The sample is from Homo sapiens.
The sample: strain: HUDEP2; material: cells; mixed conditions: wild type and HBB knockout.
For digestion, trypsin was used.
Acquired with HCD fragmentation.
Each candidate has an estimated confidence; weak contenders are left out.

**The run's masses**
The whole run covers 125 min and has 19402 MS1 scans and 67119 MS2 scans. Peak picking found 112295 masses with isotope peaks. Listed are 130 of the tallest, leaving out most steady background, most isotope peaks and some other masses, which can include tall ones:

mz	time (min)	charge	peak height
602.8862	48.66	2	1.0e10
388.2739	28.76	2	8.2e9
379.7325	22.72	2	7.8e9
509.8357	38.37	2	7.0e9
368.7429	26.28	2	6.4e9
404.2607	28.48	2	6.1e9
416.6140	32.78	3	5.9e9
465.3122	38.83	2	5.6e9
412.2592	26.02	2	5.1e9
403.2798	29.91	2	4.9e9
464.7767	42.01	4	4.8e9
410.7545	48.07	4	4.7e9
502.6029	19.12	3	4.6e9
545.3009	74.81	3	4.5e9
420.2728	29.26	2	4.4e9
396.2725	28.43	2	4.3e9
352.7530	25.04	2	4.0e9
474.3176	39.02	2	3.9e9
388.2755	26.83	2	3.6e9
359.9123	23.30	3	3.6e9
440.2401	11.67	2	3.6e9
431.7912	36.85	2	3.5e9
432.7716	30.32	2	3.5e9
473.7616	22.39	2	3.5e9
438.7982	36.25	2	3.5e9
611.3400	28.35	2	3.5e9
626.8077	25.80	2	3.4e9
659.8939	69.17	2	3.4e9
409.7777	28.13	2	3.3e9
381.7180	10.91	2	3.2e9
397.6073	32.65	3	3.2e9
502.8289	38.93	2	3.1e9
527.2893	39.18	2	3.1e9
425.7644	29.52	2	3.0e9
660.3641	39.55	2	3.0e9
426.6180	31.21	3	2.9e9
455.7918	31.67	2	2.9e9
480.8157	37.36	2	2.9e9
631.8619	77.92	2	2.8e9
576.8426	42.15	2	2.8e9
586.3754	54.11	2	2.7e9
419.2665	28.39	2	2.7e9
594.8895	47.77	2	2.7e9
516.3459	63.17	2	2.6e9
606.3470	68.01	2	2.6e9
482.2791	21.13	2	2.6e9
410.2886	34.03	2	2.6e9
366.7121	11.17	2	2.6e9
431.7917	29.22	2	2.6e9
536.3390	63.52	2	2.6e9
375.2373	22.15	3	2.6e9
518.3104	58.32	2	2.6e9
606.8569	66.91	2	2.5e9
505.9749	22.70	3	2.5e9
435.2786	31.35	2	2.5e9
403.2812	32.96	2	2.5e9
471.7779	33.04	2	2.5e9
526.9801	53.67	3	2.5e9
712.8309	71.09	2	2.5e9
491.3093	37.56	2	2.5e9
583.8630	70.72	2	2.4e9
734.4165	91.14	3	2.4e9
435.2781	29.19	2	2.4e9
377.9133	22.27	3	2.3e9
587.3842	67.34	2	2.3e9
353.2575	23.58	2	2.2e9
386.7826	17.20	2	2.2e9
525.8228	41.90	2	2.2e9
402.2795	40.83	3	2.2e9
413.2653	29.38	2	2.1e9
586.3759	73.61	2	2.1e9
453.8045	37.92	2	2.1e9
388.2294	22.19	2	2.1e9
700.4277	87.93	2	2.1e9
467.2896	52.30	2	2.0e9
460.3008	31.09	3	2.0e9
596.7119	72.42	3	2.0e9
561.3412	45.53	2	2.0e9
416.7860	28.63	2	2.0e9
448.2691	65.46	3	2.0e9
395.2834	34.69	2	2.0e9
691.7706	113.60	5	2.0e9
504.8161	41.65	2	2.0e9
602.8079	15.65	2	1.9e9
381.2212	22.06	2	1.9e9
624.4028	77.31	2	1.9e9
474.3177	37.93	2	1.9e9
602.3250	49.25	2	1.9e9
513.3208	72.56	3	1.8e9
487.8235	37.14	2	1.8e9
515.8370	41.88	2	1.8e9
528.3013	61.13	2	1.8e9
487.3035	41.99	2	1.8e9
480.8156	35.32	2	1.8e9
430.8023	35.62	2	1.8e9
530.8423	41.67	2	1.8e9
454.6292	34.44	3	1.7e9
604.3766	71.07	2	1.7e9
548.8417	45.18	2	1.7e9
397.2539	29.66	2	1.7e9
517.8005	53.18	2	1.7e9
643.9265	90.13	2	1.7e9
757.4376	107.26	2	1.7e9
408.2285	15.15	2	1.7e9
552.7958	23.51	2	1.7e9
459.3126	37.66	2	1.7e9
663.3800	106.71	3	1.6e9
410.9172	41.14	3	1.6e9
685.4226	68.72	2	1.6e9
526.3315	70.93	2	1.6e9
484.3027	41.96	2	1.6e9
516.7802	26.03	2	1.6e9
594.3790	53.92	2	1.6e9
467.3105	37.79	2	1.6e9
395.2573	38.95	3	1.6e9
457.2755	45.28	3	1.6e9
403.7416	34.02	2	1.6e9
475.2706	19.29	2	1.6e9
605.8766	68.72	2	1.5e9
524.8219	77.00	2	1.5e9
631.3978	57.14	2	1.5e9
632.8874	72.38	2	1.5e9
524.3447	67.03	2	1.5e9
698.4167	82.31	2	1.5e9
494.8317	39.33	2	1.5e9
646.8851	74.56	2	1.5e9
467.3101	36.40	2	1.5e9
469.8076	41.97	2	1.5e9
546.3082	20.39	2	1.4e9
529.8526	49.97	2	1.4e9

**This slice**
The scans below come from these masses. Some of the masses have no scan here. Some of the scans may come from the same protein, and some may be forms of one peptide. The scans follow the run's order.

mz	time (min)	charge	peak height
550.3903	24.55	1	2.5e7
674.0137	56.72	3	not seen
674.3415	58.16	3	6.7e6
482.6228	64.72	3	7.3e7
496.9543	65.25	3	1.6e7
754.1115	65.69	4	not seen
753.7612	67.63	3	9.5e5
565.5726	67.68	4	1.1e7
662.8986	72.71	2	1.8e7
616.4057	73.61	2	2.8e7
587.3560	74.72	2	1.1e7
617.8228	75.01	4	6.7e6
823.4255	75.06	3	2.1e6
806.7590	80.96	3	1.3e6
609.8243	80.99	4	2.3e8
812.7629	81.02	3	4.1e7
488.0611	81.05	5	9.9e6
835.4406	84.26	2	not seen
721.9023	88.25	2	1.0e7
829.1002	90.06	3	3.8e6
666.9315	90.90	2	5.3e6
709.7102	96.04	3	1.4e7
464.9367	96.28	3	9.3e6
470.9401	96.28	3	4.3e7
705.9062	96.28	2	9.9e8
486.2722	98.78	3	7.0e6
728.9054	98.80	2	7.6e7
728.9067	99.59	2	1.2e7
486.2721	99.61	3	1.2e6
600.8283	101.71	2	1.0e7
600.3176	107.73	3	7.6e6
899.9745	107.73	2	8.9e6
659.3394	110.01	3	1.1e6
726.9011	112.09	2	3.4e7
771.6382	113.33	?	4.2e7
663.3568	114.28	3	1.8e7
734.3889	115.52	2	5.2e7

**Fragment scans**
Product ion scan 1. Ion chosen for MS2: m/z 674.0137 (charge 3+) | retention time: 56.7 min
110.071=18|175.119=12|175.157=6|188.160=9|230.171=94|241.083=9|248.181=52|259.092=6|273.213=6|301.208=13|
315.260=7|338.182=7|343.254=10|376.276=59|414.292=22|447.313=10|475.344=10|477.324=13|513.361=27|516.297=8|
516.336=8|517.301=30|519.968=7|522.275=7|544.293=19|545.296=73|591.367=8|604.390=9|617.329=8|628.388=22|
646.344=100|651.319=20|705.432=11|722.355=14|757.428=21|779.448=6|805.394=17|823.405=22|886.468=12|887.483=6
Suggested sequence: (tmt)-LAVDEEENADNNTK(tmt)
Est. probability: 0.99
Alternative assignments: none found
Source protein: Transferrin receptor protein 1 (TFRC, P02786)
Fragment matches:
230.171,cleaved tag
376.276,y1
513.361,b3
414.292,b2
628.388,b4
757.428,b5
477.324,y2
886.468,b6
343.254,b1
591.367,y3
315.260,a1

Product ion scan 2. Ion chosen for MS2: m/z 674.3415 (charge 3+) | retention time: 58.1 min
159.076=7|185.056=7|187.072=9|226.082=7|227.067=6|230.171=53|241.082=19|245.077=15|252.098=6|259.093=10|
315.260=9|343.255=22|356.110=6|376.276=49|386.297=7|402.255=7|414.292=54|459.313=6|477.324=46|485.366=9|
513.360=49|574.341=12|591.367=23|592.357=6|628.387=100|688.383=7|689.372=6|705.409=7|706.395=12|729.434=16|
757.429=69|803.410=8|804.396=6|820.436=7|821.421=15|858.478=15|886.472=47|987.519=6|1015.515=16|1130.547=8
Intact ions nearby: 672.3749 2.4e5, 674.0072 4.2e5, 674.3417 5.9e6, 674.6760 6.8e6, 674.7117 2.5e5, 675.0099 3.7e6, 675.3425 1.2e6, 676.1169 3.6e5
Suggested sequence: (tmt)-LAVDEEENADN(deam)NTK(tmt)
Est. probability: 0.45
Alternative assignments: (tmt)-LAVDEEEN(deam)ADNNTK(tmt) - 0.35; (tmt)-LAVDEEENADNN(deam)TK(tmt) - 0.15
Localization is not certain.
Source protein: Transferrin receptor protein 1 (TFRC, P02786)
Fragment matches for the leading candidate:
628.387,b4
757.429,b5
414.292,b2
230.171,cleaved tag
513.360,b3
376.276,y1
886.472,b6
477.324,y2
591.367,y3
343.255,b1
241.082,internal-EE-H2O
729.434,a5
1015.515,b7
821.421,y5
245.077,internal-DE
858.478,a6
574.341,y3-NH3
706.395,y4
259.093,internal-EE
315.260,a1
485.366,a3
187.072,internal-AD
803.410,y5-H2O
386.297,a2
688.383,y4-H2O
159.076,internal-AD-CO
689.372,y4-NH3
227.067,internal-DE-H2O
459.313,y2-H2O
804.396,y5-NH3
987.519,a7

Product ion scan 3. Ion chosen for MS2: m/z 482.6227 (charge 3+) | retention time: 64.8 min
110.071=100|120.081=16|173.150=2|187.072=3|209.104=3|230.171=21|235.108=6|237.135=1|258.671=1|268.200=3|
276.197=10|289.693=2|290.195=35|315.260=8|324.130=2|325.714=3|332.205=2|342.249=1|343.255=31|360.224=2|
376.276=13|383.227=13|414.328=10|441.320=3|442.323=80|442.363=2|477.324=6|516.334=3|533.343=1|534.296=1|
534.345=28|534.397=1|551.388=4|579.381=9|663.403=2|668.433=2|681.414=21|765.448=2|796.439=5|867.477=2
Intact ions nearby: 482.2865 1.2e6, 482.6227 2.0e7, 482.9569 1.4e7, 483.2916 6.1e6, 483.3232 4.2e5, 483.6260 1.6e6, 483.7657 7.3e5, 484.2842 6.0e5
Suggested sequence: (tmt)-LVHAN(deam)FGTK(tmt)
Est. probability: 0.99
Alternative assignments: none found
Source protein: Transferrin receptor protein 1 (TFRC, P02786)
Fragment matches:
110.071,imm. H
442.323,b2
290.195,b3^2
343.255,b1
534.345,y3
230.171,cleaved tag
681.414,y4
120.081,imm. F
376.276,y1
383.227,b5^2
414.328,a2
579.381,b3
315.260,a1
477.324,y2
796.439,y5
551.388,a3
516.334,y3-H2O
325.714,b4^2
187.072,internal-AN(deam)
209.104,internal-HA
324.130,internal-HAN(deam)
867.477,y6
332.205,y4-H2O^2
663.403,y4-H2O
765.448,b5
258.671,y3-H2O^2
237.135,internal-VH

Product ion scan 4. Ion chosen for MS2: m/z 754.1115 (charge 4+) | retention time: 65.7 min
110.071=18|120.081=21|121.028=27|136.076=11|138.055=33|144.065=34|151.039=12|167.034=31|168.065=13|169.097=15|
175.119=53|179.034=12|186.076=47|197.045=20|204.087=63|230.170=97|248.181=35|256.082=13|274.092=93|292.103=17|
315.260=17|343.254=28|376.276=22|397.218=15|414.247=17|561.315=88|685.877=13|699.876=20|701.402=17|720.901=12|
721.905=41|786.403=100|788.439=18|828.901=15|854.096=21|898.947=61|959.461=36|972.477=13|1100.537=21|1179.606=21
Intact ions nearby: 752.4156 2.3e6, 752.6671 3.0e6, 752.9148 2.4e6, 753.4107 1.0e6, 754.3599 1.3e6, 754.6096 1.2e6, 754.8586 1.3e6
Suggested sequence: no peptide assigned

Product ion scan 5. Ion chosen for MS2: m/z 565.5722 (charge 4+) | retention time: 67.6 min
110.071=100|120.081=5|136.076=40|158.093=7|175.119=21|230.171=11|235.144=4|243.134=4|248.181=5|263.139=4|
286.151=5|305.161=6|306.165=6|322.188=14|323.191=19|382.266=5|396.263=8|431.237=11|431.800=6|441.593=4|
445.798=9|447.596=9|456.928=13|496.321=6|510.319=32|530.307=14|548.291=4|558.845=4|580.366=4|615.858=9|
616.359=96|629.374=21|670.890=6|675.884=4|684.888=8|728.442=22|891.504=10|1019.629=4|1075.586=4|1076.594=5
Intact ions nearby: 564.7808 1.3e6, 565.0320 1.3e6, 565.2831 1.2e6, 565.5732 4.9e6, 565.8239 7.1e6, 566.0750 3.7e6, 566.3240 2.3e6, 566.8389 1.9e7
Suggested sequence: (tmt)-K(tmt)GFVEPDHYVVVGAQR
Est. probability: 0.99
Alternative assignments: none found
Source protein: Transferrin receptor protein 1 (TFRC, P02786)
Fragment matches:
110.071,imm. H
616.359,b7^2
136.076,imm. Y
510.319,b5^2
728.442,y7
629.374,y6
175.119,y1
530.307,y5
456.928,b8^3
431.237,y4
230.171,cleaved tag
891.504,y8
445.798,b4^2
396.263,b3^2
684.888,b8^2
158.093,y1-NH3
286.151,y2-NH3
120.081,imm. F
235.144,internal-YV-CO
1019.629,b5
263.139,internal-YV
558.845,b6^2
675.884,b8-H2O^2

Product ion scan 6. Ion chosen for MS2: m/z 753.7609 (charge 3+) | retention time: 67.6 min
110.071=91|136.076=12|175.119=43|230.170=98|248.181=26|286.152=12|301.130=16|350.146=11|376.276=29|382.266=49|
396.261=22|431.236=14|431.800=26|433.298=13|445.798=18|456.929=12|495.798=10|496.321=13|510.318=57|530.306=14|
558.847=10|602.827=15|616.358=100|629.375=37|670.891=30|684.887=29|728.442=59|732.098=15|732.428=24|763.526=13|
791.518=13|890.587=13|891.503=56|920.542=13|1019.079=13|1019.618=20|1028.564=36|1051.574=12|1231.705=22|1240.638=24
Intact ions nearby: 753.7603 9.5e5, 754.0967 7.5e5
Same neutral mass as scan 5, in a different charge state and at about the same time. Recurring here: scan 5's b7^2, b8^2, y1, y4, y5, y6, y7 and y8.
Suggested sequence: (tmt)-K(tmt)GFVEPDHYVVVGAQR
Est. probability: 0.99
Alternative assignments: none found
Source protein: Transferrin receptor protein 1 (TFRC, P02786)
Fragment matches:
616.358,b7^2
230.170,cleaved tag
110.071,imm. H
728.442,y7
510.318,b5^2
891.503,y8
175.119,y1
629.375,y6
1028.564,y9
684.887,b8^2
1240.638,y11
396.261,b3^2
1231.705,b7
445.798,b4^2
301.130,internal-HY
530.306,y5
431.236,y4
890.587,b4
791.518,b3
763.526,a3
136.076,imm. Y
286.152,y2-NH3
350.146,internal-PDH
558.847,b6^2

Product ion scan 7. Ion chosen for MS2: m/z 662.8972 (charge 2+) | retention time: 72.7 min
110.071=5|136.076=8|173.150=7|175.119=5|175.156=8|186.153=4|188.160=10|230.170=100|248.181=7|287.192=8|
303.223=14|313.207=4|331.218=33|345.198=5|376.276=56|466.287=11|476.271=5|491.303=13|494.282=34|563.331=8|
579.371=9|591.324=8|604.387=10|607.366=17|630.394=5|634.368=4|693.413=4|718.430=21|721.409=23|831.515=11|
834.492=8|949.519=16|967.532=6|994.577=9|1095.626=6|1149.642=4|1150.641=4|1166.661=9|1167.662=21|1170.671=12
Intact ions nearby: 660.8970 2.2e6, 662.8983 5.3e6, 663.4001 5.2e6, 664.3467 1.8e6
Suggested sequence: (tmt)-TYINLDK(tmt)
Est. probability: 0.99
Alternative assignments: none found
Source protein: Transferrin receptor protein 1 (TFRC, P02786)
Fragment matches:
230.170,cleaved tag
376.276,y1
494.282,b2
331.218,b1
721.409,b4
718.430,y4
607.366,b3
949.519,b6
303.223,a1
491.303,y2
466.287,a2
831.515,y5
604.387,y3
994.577,y6
579.371,a3
834.492,b5
136.076,imm. Y
476.271,b2-H2O
693.413,a4

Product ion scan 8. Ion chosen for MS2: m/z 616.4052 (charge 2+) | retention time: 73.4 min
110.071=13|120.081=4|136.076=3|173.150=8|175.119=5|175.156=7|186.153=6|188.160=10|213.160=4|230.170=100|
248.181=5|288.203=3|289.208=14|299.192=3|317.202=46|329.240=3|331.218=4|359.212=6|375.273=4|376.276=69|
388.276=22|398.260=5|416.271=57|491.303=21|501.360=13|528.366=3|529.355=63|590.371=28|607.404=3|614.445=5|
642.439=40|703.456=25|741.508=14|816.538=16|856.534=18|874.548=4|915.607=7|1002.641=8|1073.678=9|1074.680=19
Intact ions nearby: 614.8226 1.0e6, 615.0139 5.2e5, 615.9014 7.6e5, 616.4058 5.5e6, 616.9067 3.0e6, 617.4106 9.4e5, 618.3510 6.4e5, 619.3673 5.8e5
Suggested sequence: (tmt)-SVIIVDK(tmt)
Est. probability: 0.99
Alternative assignments: none found
Source protein: Transferrin receptor protein 1 (TFRC, P02786)
Fragment matches:
230.170,cleaved tag
376.276,y1
529.355,b3
416.271,b2
317.202,b1
642.439,b4
590.371,y3
703.456,y4
388.276,a2
491.303,y2
856.534,b6
816.538,y5
741.508,b5
289.208,a1
501.360,a3
915.607,y6
614.445,a4
398.260,b2-H2O
213.160,internal-VI
607.404,prec-H2O^2

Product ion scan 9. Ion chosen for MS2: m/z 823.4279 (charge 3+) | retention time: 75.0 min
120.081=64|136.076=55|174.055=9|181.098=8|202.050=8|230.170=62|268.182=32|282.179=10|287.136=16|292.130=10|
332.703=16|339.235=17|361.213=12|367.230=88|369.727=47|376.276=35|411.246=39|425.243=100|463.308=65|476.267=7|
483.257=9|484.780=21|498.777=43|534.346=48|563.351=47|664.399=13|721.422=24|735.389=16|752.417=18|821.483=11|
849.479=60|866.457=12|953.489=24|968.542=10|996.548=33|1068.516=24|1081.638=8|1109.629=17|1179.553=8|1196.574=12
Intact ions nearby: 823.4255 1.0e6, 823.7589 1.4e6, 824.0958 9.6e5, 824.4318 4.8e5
Suggested sequence: (tmt)-HPVTGQFLYQDSNW(diox)ASK(tmt)
Est. probability: 0.90
Alternative assignments: none found
Source protein: Transferrin receptor protein 1 (TFRC, P02786)
Fragment matches:
425.243,b6^2
367.230,b1
463.308,y2
120.081,imm. F
230.170,cleaved tag
849.479,b6
136.076,imm. Y
534.346,y3
563.351,b3
498.777,b7^2
376.276,y1
996.548,b7
721.422,b5
1068.516,y7
953.489,y6
752.417,y4
339.235,a1
1109.629,b8
287.136,internal-TGQ
332.703,b4^2
735.389,y4-NH3
664.399,b4
866.457,y5
1196.574,y8
361.213,b5^2
821.483,a6
292.130,internal-YQ
282.179,b3^2
483.257,internal-PVTGQ
1081.638,a8
1179.553,y8-NH3

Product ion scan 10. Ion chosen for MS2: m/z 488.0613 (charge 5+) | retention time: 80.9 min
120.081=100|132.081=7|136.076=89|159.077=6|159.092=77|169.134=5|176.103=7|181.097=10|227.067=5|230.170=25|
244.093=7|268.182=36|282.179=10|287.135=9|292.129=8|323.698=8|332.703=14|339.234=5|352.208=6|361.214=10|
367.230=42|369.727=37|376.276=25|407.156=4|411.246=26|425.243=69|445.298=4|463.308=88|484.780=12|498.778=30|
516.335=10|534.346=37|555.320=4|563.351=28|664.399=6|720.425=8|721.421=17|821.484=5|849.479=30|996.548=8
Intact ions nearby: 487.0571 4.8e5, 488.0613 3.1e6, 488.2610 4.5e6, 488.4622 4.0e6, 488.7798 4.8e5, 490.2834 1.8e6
Relative to scan 9, this peptide measures about 31.99 Da lighter. Shared peaks include that scan's b5^2, b6, b6^2, b7, b7^2, y1, y2 and y3. Moved by the same mass: that scan's y4 to 720.425.
Suggested sequence: (tmt)-HPVTGQFLYQDSNWASK(tmt)
Est. probability: 0.99
Alternative assignments: none found
Source protein: Transferrin receptor protein 1 (TFRC, P02786)
Fragment matches:
120.081,imm. F
136.076,imm. Y
463.308,y2
159.092,imm. W
425.243,b6^2
367.230,b1
534.346,y3
849.479,b6
498.778,b7^2
563.351,b3
376.276,y1
230.170,cleaved tag
721.421,b5
332.703,b4^2
282.179,b3^2
516.335,y3-H2O
361.214,b5^2
287.135,internal-TGQ
720.425,y4
292.129,internal-YQ
996.548,b7
323.698,b4-H2O^2
244.093,internal-QD
352.208,b5-H2O^2
159.077,internal-TG
664.399,b4
339.234,a1
821.484,a6
407.156,internal-YQD
555.320,b8^2
445.298,y2-H2O

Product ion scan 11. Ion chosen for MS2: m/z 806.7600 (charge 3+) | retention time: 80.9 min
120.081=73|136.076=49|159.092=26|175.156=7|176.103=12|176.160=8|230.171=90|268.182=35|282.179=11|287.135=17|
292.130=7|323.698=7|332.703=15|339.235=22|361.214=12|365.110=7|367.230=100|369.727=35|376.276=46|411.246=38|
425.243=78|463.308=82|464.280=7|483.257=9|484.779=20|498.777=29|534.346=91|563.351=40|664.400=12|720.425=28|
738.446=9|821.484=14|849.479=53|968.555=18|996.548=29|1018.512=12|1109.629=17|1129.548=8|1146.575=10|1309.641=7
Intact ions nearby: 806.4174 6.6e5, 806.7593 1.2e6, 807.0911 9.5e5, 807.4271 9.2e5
Suggested sequence: (tmt)-HPVTGQFLYQDS(-h2o)NWASK(tmt)
Est. probability: 0.45
Alternative assignments: (tmt)-HPVTGQFLYQD(-h2o)SNWASK(tmt) - 0.40
Localization is not certain.
Source protein: Transferrin receptor protein 1 (TFRC, P02786)
Fragment matches for the leading candidate:
367.230,b1
534.346,y3
230.171,cleaved tag
463.308,y2
425.243,b6^2
120.081,imm. F
849.479,b6
136.076,imm. Y
376.276,y1
563.351,b3
996.548,b7
498.777,b7^2
720.425,y4
159.092,imm. W
339.235,a1
968.555,a7
1109.629,b8
287.135,internal-TGQ
332.703,b4^2
821.484,a6
664.400,b4
1018.512,y7
361.214,b5^2
282.179,b3^2
1146.575,y8
483.257,internal-PVTGQ
1129.548,y8-NH3
1309.641,y9
464.280,b2
292.130,internal-YQ
323.698,b4-H2O^2

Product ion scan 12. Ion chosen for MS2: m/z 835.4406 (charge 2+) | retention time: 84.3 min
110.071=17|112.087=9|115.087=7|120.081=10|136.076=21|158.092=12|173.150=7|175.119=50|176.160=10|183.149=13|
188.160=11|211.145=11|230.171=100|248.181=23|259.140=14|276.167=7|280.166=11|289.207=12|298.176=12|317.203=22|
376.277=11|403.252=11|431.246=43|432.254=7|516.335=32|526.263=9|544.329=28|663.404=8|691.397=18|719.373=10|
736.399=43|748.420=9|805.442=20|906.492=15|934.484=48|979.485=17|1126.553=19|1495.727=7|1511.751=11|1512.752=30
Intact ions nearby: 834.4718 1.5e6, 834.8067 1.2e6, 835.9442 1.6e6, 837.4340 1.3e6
Suggested sequence: (tmt)-SNLFGGEPLSYTR
Est. probability: 0.99
Alternative assignments: none found
Source protein: Transferrin receptor protein 1 (TFRC, P02786)
Fragment matches:
230.171,cleaved tag
175.119,y1
934.484,b7
736.399,y6
431.246,b2
516.335,a3
544.329,b3
317.203,b1
136.076,imm. Y
805.442,b6
1126.553,y10
691.397,b4
979.485,y9
906.492,a7
259.140,y2-NH3
183.149,internal-PL-CO
289.207,a1
158.092,y1-NH3
298.176,internal-PLS
211.145,internal-PL
280.166,internal-PLS-H2O
403.252,a2
120.081,imm. F
719.373,y6-NH3
526.263,y4
112.087,imm. R-NH3
748.420,b5
663.404,a4
276.167,y2

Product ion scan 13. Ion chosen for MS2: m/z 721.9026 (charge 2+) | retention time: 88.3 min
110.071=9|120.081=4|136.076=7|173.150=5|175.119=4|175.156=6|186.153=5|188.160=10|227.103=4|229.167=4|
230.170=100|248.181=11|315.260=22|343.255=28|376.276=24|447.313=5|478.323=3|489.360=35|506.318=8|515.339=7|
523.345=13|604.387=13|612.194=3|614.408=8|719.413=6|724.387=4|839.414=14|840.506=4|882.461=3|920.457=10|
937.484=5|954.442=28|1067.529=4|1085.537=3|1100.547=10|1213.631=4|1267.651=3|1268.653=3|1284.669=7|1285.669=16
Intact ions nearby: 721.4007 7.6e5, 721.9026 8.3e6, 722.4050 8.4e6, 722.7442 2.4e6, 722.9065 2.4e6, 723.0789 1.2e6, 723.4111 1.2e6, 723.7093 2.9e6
Suggested sequence: (tmt)-LYW(diox)DDLK(tmt)
Est. probability: 0.90
Alternative assignments: none found
Source protein: Transferrin receptor protein 1 (TFRC, P02786)
Fragment matches:
230.170,cleaved tag
489.360,y2
343.255,b1
954.442,b5
376.276,y1
315.260,a1
839.414,b4
604.387,y3
1100.547,y6
920.457,y5-NH3
506.318,b2
136.076,imm. Y
719.413,y4
937.484,y5
724.387,b3
1067.529,b6
478.323,a2
612.194,internal-YW(diox)DD

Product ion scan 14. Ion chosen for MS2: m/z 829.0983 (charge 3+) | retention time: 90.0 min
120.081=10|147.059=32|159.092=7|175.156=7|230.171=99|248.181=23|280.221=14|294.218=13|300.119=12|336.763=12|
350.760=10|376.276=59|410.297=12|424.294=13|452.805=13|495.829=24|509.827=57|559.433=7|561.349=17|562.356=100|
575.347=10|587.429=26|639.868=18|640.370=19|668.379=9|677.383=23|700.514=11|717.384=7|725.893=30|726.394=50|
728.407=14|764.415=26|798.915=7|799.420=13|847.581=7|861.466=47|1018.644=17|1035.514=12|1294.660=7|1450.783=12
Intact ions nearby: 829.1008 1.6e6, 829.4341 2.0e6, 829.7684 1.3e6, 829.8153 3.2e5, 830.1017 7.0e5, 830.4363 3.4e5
Suggested sequence: [+229.1629]-K[+229.1629]LFGNMEGDC[+71.0371]PSDWK[+229.1629]
Est. probability: 0.90
Alternative assignments: none found
Source protein: Transferrin receptor protein 1 (TFRC, P02786)
Fragment matches:
562.356,y2
230.171,cleaved tag
376.276,y1
509.827,b5^2
726.394,b9^2 M+1
861.466,y5
725.893,b9^2
587.429,b1
764.415,y4
677.383,y3
640.370,b7^2 M+1
639.868,b7^2
1018.644,b5
294.218,b1^2
424.294,b3^2
452.805,b4^2
1035.514,y6
1450.783,b9
300.119,internal-PSD
700.514,b2
350.760,b2^2
575.347,b6^2
120.081,imm. F
668.379,b8^2
159.092,imm. W
559.433,a1
847.581,b3
717.384,b9-NH3^2

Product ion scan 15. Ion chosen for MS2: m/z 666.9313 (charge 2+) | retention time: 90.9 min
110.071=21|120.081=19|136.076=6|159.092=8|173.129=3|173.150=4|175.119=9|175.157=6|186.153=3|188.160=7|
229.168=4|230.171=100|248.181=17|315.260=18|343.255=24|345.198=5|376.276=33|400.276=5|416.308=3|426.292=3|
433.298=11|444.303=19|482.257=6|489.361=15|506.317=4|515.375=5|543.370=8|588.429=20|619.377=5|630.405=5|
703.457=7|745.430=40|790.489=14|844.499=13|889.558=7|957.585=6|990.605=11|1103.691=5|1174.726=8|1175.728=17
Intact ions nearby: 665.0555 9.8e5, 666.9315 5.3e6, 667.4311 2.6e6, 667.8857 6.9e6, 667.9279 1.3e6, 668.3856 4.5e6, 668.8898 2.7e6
Suggested sequence: (tmt)-LTVSN(deam)VLK(tmt)
Est. probability: 0.99
Alternative assignments: none found
Source protein: Transferrin receptor protein 1 (TFRC, P02786)
Fragment matches:
230.171,cleaved tag
745.430,b5
376.276,y1
343.255,b1
588.429,y3
444.303,b2
315.260,a1
489.361,y2
790.489,y5
844.499,b6
990.605,y7
543.370,b3
889.558,y6
703.457,y4
957.585,b7
515.375,a3
630.405,b4
426.292,b2-H2O
416.308,a2

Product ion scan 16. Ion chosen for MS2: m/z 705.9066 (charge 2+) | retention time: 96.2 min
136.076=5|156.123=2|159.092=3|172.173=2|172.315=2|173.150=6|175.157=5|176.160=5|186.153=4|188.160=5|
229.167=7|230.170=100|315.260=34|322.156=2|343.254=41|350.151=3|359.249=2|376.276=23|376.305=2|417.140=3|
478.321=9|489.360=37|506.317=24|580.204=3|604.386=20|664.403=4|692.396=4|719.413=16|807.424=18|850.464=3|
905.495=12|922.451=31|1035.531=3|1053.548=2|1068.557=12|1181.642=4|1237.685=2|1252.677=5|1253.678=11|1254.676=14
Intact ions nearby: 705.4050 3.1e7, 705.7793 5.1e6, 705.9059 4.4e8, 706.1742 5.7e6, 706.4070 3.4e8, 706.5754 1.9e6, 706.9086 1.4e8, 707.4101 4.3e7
Compared with scan 13, the neutral mass is about 31.99 Da lighter. Recurring here: scan 13's b1, b2, y1, y2, y3 and y4. Shifted by that mass: scan 13's b3 to 692.396, b4 to 807.424, b5 to 922.451, b6 to 1035.531, y5 to 905.495.
Suggested sequence: (tmt)-LYWDDLK(tmt)
Est. probability: 0.99
Alternative assignments: none found
Source protein: Transferrin receptor protein 1 (TFRC, P02786)
Fragment matches:
230.170,cleaved tag
343.254,b1
489.360,y2
315.260,a1
922.451,b5
506.317,b2
376.276,y1
604.386,y3
807.424,b4
719.413,y4
1068.557,y6
905.495,y5
478.321,a2
136.076,imm. Y
664.403,a3
692.396,b3
350.151,internal-YW
159.092,imm. W
1035.531,b6
580.204,internal-YWDD
417.140,internal-WDD
322.156,internal-YW-CO
359.249,y1-NH3

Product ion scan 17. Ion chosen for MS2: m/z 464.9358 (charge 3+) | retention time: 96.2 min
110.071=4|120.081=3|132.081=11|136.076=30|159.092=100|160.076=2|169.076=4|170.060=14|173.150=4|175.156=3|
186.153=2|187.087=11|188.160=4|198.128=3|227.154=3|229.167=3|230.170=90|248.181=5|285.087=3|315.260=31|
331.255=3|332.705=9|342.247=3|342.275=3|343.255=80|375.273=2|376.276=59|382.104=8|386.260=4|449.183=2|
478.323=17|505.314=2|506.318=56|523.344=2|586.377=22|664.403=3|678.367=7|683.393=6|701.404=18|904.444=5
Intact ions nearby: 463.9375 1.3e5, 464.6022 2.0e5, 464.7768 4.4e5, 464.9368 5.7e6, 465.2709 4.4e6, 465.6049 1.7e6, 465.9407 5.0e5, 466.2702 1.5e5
Compared with scan 16, the neutral mass is about 18.01 Da lighter. Shared peaks include scan 16's b1, b2 and y1. Moved by the same mass: that scan's b5 to 904.444, y3 to 586.377, y4 to 701.404.
Suggested sequence: (tmt)-LYWDD(-h2o)LK(tmt)
Est. probability: 0.85
Alternative assignments: something unlisted - 0.15
Source protein: Transferrin receptor protein 1 (TFRC, P02786)
Fragment matches:
159.092,imm. W
230.170,cleaved tag
343.255,b1
376.276,y1
506.318,b2
315.260,a1
136.076,imm. Y
586.377,y3
701.404,y4
478.323,a2
683.393,y4-H2O
904.444,b5
664.403,a3

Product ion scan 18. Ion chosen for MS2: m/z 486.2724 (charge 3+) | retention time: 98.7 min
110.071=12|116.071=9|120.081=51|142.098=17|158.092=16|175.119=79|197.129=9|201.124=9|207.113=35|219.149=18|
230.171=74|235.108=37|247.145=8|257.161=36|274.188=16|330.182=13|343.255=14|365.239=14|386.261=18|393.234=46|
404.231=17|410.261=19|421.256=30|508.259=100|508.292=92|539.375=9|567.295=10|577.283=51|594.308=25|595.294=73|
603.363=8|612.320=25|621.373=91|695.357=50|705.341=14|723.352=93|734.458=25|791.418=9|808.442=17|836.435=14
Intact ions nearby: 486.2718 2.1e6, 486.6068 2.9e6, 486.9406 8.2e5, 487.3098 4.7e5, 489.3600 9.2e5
Suggested sequence: (tmt)-YN(deam)SQLLSFVR
Est. probability: 0.99
Alternative assignments: none found
Source protein: Transferrin receptor protein 1 (TFRC, P02786)
Fragment matches:
508.259,b2
723.352,b4
508.292,y4
621.373,y5
175.119,y1
230.171,cleaved tag
595.294,b3
577.283,b3-H2O
120.081,imm. F
695.357,a4
393.234,b1
235.108,internal-SF
257.161,y2-NH3
207.113,internal-SF-CO
421.256,y3
734.458,y6
219.149,internal-FV-CO
404.231,y3-NH3
808.442,a5
274.188,y2
158.092,y1-NH3
836.435,b5
705.341,b4-H2O
365.239,a1
567.295,a3
201.124,internal-LS
247.145,internal-FV
603.363,y5-H2O

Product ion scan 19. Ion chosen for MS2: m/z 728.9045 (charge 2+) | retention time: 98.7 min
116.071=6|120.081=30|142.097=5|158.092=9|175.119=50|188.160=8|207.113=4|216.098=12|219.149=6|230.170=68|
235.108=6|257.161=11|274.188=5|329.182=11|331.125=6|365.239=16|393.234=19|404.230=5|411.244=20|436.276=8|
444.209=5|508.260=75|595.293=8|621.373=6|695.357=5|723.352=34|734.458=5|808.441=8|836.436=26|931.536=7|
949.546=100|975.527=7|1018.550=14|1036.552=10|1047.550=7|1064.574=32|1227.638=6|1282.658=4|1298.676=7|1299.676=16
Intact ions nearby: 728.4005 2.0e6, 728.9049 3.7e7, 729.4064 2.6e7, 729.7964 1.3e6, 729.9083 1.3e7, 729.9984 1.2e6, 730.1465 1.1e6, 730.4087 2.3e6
The same neutral mass as scan 18, at another charge and at about the same time. Shared peaks include scan 18's b2, b3, b4, b5, y1, y2, y5 and y6.
Suggested sequence: (tmt)-YN(deam)SQLLSFVR
Est. probability: 0.99
Alternative assignments: none found
Source protein: Transferrin receptor protein 1 (TFRC, P02786)
Fragment matches:
949.546,y8
508.260,b2
230.170,cleaved tag
175.119,y1
723.352,b4
1064.574,y9
120.081,imm. F
836.436,b5
393.234,b1
365.239,a1
1018.550,b7-H2O
216.098,internal-SQ
257.161,y2-NH3
329.182,internal-SQL
1036.552,b7
158.092,y1-NH3
808.441,a5
595.293,b3
931.536,y8-H2O
1047.550,y9-NH3
621.373,y5
235.108,internal-SF
331.125,internal-N(deam)SQ
404.230,y3-NH3
444.209,internal-N(deam)SQL
274.188,y2
695.357,a4
734.458,y6
207.113,internal-SF-CO

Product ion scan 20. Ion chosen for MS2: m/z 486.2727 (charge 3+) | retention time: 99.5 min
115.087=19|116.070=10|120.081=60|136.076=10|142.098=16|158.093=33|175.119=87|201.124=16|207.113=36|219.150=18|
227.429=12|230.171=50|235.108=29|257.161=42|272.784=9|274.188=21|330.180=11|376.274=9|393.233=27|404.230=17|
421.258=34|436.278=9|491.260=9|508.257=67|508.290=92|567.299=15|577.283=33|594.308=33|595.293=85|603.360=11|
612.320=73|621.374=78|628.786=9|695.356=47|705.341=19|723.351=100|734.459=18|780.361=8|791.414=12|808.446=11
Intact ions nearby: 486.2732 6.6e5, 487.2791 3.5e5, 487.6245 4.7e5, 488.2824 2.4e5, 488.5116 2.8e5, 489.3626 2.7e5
The same precursor as scan 18. Recurring here: that scan's b3, b4, y1, y2, y3, y4, y5 and y6.
Suggested sequence: (tmt)-YN(deam)SQLLSFVR
Est. probability: 0.99
Alternative assignments: none found
Source protein: Transferrin receptor protein 1 (TFRC, P02786)
Fragment matches:
723.351,b4
508.290,y4
175.119,y1
595.293,b3
621.374,y5
508.257,b2
120.081,imm. F
230.171,cleaved tag
695.356,a4
257.161,y2-NH3
207.113,internal-SF-CO
421.258,y3
158.093,y1-NH3
577.283,b3-H2O
235.108,internal-SF
393.233,b1
274.188,y2
705.341,b4-H2O
734.459,y6
404.230,y3-NH3
201.124,internal-LS
567.299,a3
603.360,y5-H2O
136.076,imm. Y
491.260,y4-NH3

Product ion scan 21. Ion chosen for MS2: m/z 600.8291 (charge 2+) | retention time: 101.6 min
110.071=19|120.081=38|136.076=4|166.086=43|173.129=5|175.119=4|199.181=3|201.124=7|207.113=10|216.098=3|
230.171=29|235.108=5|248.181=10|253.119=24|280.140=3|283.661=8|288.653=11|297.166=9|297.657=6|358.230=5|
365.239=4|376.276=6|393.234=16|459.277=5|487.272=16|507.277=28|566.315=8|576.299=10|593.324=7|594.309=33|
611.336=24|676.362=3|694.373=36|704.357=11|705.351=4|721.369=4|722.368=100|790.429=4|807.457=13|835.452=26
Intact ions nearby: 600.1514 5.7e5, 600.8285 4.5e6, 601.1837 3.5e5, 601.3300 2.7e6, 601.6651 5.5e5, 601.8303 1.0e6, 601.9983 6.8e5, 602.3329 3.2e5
Suggested sequence: (tmt)-YNSQLLSF
Est. probability: 0.99
Alternative assignments: none found
Source protein: Transferrin receptor protein 1 (TFRC, P02786)
Fragment matches:
722.368,b4
166.086,y1
120.081,imm. F
694.373,y6
594.309,b3
230.171,cleaved tag
507.277,b2
835.452,b5
253.119,y2
393.234,b1
807.457,a5
704.357,b4-H2O
576.299,b3-H2O
566.315,a3
201.124,internal-LS
235.108,y2-H2O
173.129,internal-LS-CO
365.239,a1
136.076,imm. Y
676.362,y6-H2O
216.098,internal-SQ

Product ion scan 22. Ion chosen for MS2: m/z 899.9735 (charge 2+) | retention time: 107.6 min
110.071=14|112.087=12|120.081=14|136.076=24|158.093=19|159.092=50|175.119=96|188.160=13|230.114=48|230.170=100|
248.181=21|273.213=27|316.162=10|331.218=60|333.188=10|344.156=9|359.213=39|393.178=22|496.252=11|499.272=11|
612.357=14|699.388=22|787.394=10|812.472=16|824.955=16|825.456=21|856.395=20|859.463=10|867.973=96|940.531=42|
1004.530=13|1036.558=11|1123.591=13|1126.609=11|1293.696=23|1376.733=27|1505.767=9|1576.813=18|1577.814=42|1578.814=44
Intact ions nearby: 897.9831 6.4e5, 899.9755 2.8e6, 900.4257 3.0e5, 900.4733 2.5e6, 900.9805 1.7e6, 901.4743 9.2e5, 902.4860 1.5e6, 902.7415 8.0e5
Suggested sequence: (tmt)-EM(ox)GLSLQWLYSAR
Est. probability: 0.99
Alternative assignments: none found
Source protein: Transferrin receptor protein 1 (TFRC, P02786)
Fragment matches:
230.170,cleaved tag
175.119,y1
867.973,prec-CH4SO^2
331.218,a1
159.092,imm. W
940.531,b7-CH4SO
359.213,b1
1376.733,y12-CH4SO
136.076,imm. Y
1293.696,y11
699.388,b5-CH4SO
158.093,y1-NH3
812.472,b6-CH4SO
612.357,b4-CH4SO
1004.530,b7
1123.591,y9
112.087,imm. R-NH3
1126.609,b8-CH4SO
496.252,y4
499.272,b3-CH4SO
1036.558,y8
316.162,y3-NH3
333.188,y3

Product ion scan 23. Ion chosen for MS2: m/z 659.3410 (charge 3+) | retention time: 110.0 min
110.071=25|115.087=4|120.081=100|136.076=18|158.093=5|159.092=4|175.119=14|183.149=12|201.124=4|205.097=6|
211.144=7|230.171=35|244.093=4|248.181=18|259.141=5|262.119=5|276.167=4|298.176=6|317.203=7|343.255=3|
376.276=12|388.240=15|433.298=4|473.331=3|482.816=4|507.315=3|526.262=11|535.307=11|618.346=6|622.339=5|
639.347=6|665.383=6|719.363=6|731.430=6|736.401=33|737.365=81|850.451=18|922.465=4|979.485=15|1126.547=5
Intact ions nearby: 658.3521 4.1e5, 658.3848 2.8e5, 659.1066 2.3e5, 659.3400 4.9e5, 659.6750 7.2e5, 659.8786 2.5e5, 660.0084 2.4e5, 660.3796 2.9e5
Relative to scan 12, the neutral mass is about 306.13 Da heavier. Recurring here: scan 12's b1, y1, y2, y4, y6, y9 and y10. Shifted by that mass: scan 12's b2 to 737.365 (b5 here), b3 to 850.451 (b6 here).
Suggested sequence: (tmt)-SAFSN(deam)LFGGEPLSYTR
Est. probability: 0.99
Alternative assignments: none found
Source protein: Transferrin receptor protein 1 (TFRC, P02786)
Fragment matches:
120.081,imm. F
737.365,b5
230.171,cleaved tag
736.401,y6
136.076,imm. Y
850.451,b6
388.240,b2
979.485,y9
175.119,y1
183.149,internal-PL-CO
526.262,y4
535.307,b3
317.203,b1
211.144,internal-PL
205.097,internal-FG
719.363,b5-H2O
298.176,internal-PLS
639.347,y5
1126.547,y10
158.093,y1-NH3
259.141,y2-NH3
622.339,b4
262.119,internal-FGG
922.465,y8
244.093,internal-GGE
201.124,internal-LS
276.167,y2
507.315,a3

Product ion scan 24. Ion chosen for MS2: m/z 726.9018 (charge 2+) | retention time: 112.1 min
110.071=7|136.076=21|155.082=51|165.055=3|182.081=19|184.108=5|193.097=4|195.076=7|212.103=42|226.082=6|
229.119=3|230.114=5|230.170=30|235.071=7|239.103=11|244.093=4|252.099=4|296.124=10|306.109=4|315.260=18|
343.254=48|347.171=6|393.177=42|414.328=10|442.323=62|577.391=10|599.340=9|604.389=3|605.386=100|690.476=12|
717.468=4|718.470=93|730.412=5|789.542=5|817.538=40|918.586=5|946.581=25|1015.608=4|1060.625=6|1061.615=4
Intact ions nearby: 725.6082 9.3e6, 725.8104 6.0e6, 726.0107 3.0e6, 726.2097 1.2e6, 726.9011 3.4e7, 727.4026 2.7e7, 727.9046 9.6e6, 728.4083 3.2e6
Suggested sequence: (tmt)-LVYLVENPGGY
Est. probability: 0.99
Alternative assignments: none found
Source protein: Transferrin receptor protein 1 (TFRC, P02786)
Fragment matches:
605.386,b3
718.470,b4
442.323,b2
155.082,internal-PG
343.254,b1
393.177,y4
212.103,internal-NP
817.538,b5
230.170,cleaved tag
946.581,b6
136.076,imm. Y
182.081,y1
315.260,a1
690.476,a4
239.103,y2
296.124,y3
414.328,a2
577.391,a3
226.082,internal-EN-H2O
1060.625,b7
184.108,internal-NP-CO
789.542,a5
918.586,a6
244.093,internal-EN
229.119,internal-VE

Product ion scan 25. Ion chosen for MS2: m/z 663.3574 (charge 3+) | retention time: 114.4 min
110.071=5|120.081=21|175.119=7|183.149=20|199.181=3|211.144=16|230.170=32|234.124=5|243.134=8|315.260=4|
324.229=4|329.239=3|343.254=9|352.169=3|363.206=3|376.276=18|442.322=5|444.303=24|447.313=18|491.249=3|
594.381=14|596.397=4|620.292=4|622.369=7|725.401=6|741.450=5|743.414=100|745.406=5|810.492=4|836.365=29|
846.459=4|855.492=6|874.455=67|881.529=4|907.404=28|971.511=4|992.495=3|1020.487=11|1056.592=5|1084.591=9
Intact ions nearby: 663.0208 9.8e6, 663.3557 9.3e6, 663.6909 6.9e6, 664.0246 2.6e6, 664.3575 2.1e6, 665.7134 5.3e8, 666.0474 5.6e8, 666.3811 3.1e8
Suggested sequence: [+229.1629]-SC[+71.0371]ETDALINFFAK[+229.1629]
Est. probability: 0.90
Alternative assignments: none found
Source protein: Protein transport protein Sec24D (SEC24D, O94855)
Fragment matches:
230.170,cleaved tag
836.365,b5
907.404,b6
120.081,imm. F
447.313,y2
376.276,y1
594.381,y3
1020.487,b7
855.492,y5
741.450,y4
620.292,b3
491.249,b2
992.495,a7

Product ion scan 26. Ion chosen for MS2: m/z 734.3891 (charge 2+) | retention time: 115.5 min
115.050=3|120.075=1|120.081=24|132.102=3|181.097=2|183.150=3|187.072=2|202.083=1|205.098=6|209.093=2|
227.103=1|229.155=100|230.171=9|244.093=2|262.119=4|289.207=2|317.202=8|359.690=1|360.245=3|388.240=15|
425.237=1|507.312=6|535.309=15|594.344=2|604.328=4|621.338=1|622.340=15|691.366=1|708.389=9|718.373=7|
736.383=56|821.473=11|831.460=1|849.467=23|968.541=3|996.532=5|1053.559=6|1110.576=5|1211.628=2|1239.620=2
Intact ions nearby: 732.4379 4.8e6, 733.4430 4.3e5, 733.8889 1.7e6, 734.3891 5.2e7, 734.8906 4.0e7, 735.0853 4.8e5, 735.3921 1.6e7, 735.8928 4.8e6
Relative to scan 23, this peptide measures about 508.24 Da lighter. Recurring here: that scan's b1, b2, b3 and b4.
Suggested sequence: (tmt)-SAFSNLFGGEPL
Est. probability: 0.99
Alternative assignments: none found
Source protein: Transferrin receptor protein 1 (TFRC, P02786)
Fragment matches:
229.155,y2
736.383,b5
120.081,imm. F
849.467,b6
535.309,b3
388.240,b2
622.340,b4
821.473,a6
708.389,a5
230.171,cleaved tag
317.202,b1
718.373,b5-H2O
507.312,a3
205.098,internal-FG
1053.559,b8
1110.576,b9
996.532,b7
262.119,internal-FGG
604.328,b4-H2O
360.245,a2
968.541,a7
115.050,internal-GG
132.102,y1
1211.628,a10
209.093,internal-EP-H2O
187.072,internal-GE
594.344,a4
244.093,internal-GGE
289.207,a1
1239.620,b10
227.103,internal-EP
202.083,internal-SN
831.460,b6-H2O

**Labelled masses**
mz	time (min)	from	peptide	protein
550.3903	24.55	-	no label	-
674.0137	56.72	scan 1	(tmt)-LAVDEEENADNNTK(tmt)	TFRC
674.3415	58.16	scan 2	(tmt)-LAVDEEENADN(deam)NTK(tmt) (site uncertain)	TFRC
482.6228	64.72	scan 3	(tmt)-LVHAN(deam)FGTK(tmt)	TFRC
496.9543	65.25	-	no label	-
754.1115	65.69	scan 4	no label	-
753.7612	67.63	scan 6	(tmt)-K(tmt)GFVEPDHYVVVGAQR	TFRC
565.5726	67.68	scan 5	(tmt)-K(tmt)GFVEPDHYVVVGAQR	TFRC
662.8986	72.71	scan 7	(tmt)-TYINLDK(tmt)	TFRC
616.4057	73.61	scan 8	(tmt)-SVIIVDK(tmt)	TFRC
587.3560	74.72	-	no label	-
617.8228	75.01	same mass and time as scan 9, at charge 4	(tmt)-HPVTGQFLYQDSNW(diox)ASK(tmt)	TFRC
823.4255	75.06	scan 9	(tmt)-HPVTGQFLYQDSNW(diox)ASK(tmt)	TFRC
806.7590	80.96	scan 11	(tmt)-HPVTGQFLYQDS(-h2o)NWASK(tmt) (site uncertain)	TFRC
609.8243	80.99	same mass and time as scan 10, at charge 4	(tmt)-HPVTGQFLYQDSNWASK(tmt)	TFRC
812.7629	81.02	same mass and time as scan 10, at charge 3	(tmt)-HPVTGQFLYQDSNWASK(tmt)	TFRC
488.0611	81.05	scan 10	(tmt)-HPVTGQFLYQDSNWASK(tmt)	TFRC
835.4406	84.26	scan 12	(tmt)-SNLFGGEPLSYTR	TFRC
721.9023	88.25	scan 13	(tmt)-LYW(diox)DDLK(tmt)	TFRC
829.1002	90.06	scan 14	[+229.1629]-K[+229.1629]LFGNMEGDC[+71.0371]PSDWK[+229.1629]	TFRC
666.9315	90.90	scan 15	(tmt)-LTVSN(deam)VLK(tmt)	TFRC
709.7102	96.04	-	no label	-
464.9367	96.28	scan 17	(tmt)-LYWDD(-h2o)LK(tmt)	TFRC
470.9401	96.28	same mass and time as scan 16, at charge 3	(tmt)-LYWDDLK(tmt)	TFRC
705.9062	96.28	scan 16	(tmt)-LYWDDLK(tmt)	TFRC
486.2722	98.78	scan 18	(tmt)-YN(deam)SQLLSFVR	TFRC
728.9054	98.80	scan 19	(tmt)-YN(deam)SQLLSFVR	TFRC
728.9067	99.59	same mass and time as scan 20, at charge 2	(tmt)-YN(deam)SQLLSFVR	TFRC
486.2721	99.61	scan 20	(tmt)-YN(deam)SQLLSFVR	TFRC
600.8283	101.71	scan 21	(tmt)-YNSQLLSF	TFRC
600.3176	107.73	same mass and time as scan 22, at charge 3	(tmt)-EM(ox)GLSLQWLYSAR	TFRC
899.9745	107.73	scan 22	(tmt)-EM(ox)GLSLQWLYSAR	TFRC
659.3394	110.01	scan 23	(tmt)-SAFSN(deam)LFGGEPLSYTR	TFRC
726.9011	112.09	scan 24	(tmt)-LVYLVENPGGY	TFRC
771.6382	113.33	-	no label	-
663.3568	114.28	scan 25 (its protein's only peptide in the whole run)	[+229.1629]-SC[+71.0371]ETDALINFFAK[+229.1629]	SEC24D (rests on one peptide)
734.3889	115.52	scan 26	(tmt)-SAFSNLFGGEPL	TFRC

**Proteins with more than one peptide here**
- Scans 1, 2, 3, 5, 6, 7, 8, 9, 10, 11, 12, 13, 14, 15, 16, 17, 18, 19, 20, 21, 22, 23, 24 and 26: 16 peptides of Transferrin receptor protein 1 (TFRC, P02786). These scans cover residues 7-22, 40-53, 122-128, 199-205, 209-219, 232-240, 344-358, 375-382, 394-409, 480-486, 515-531, 614-623 and 634-646 of its 760 residues.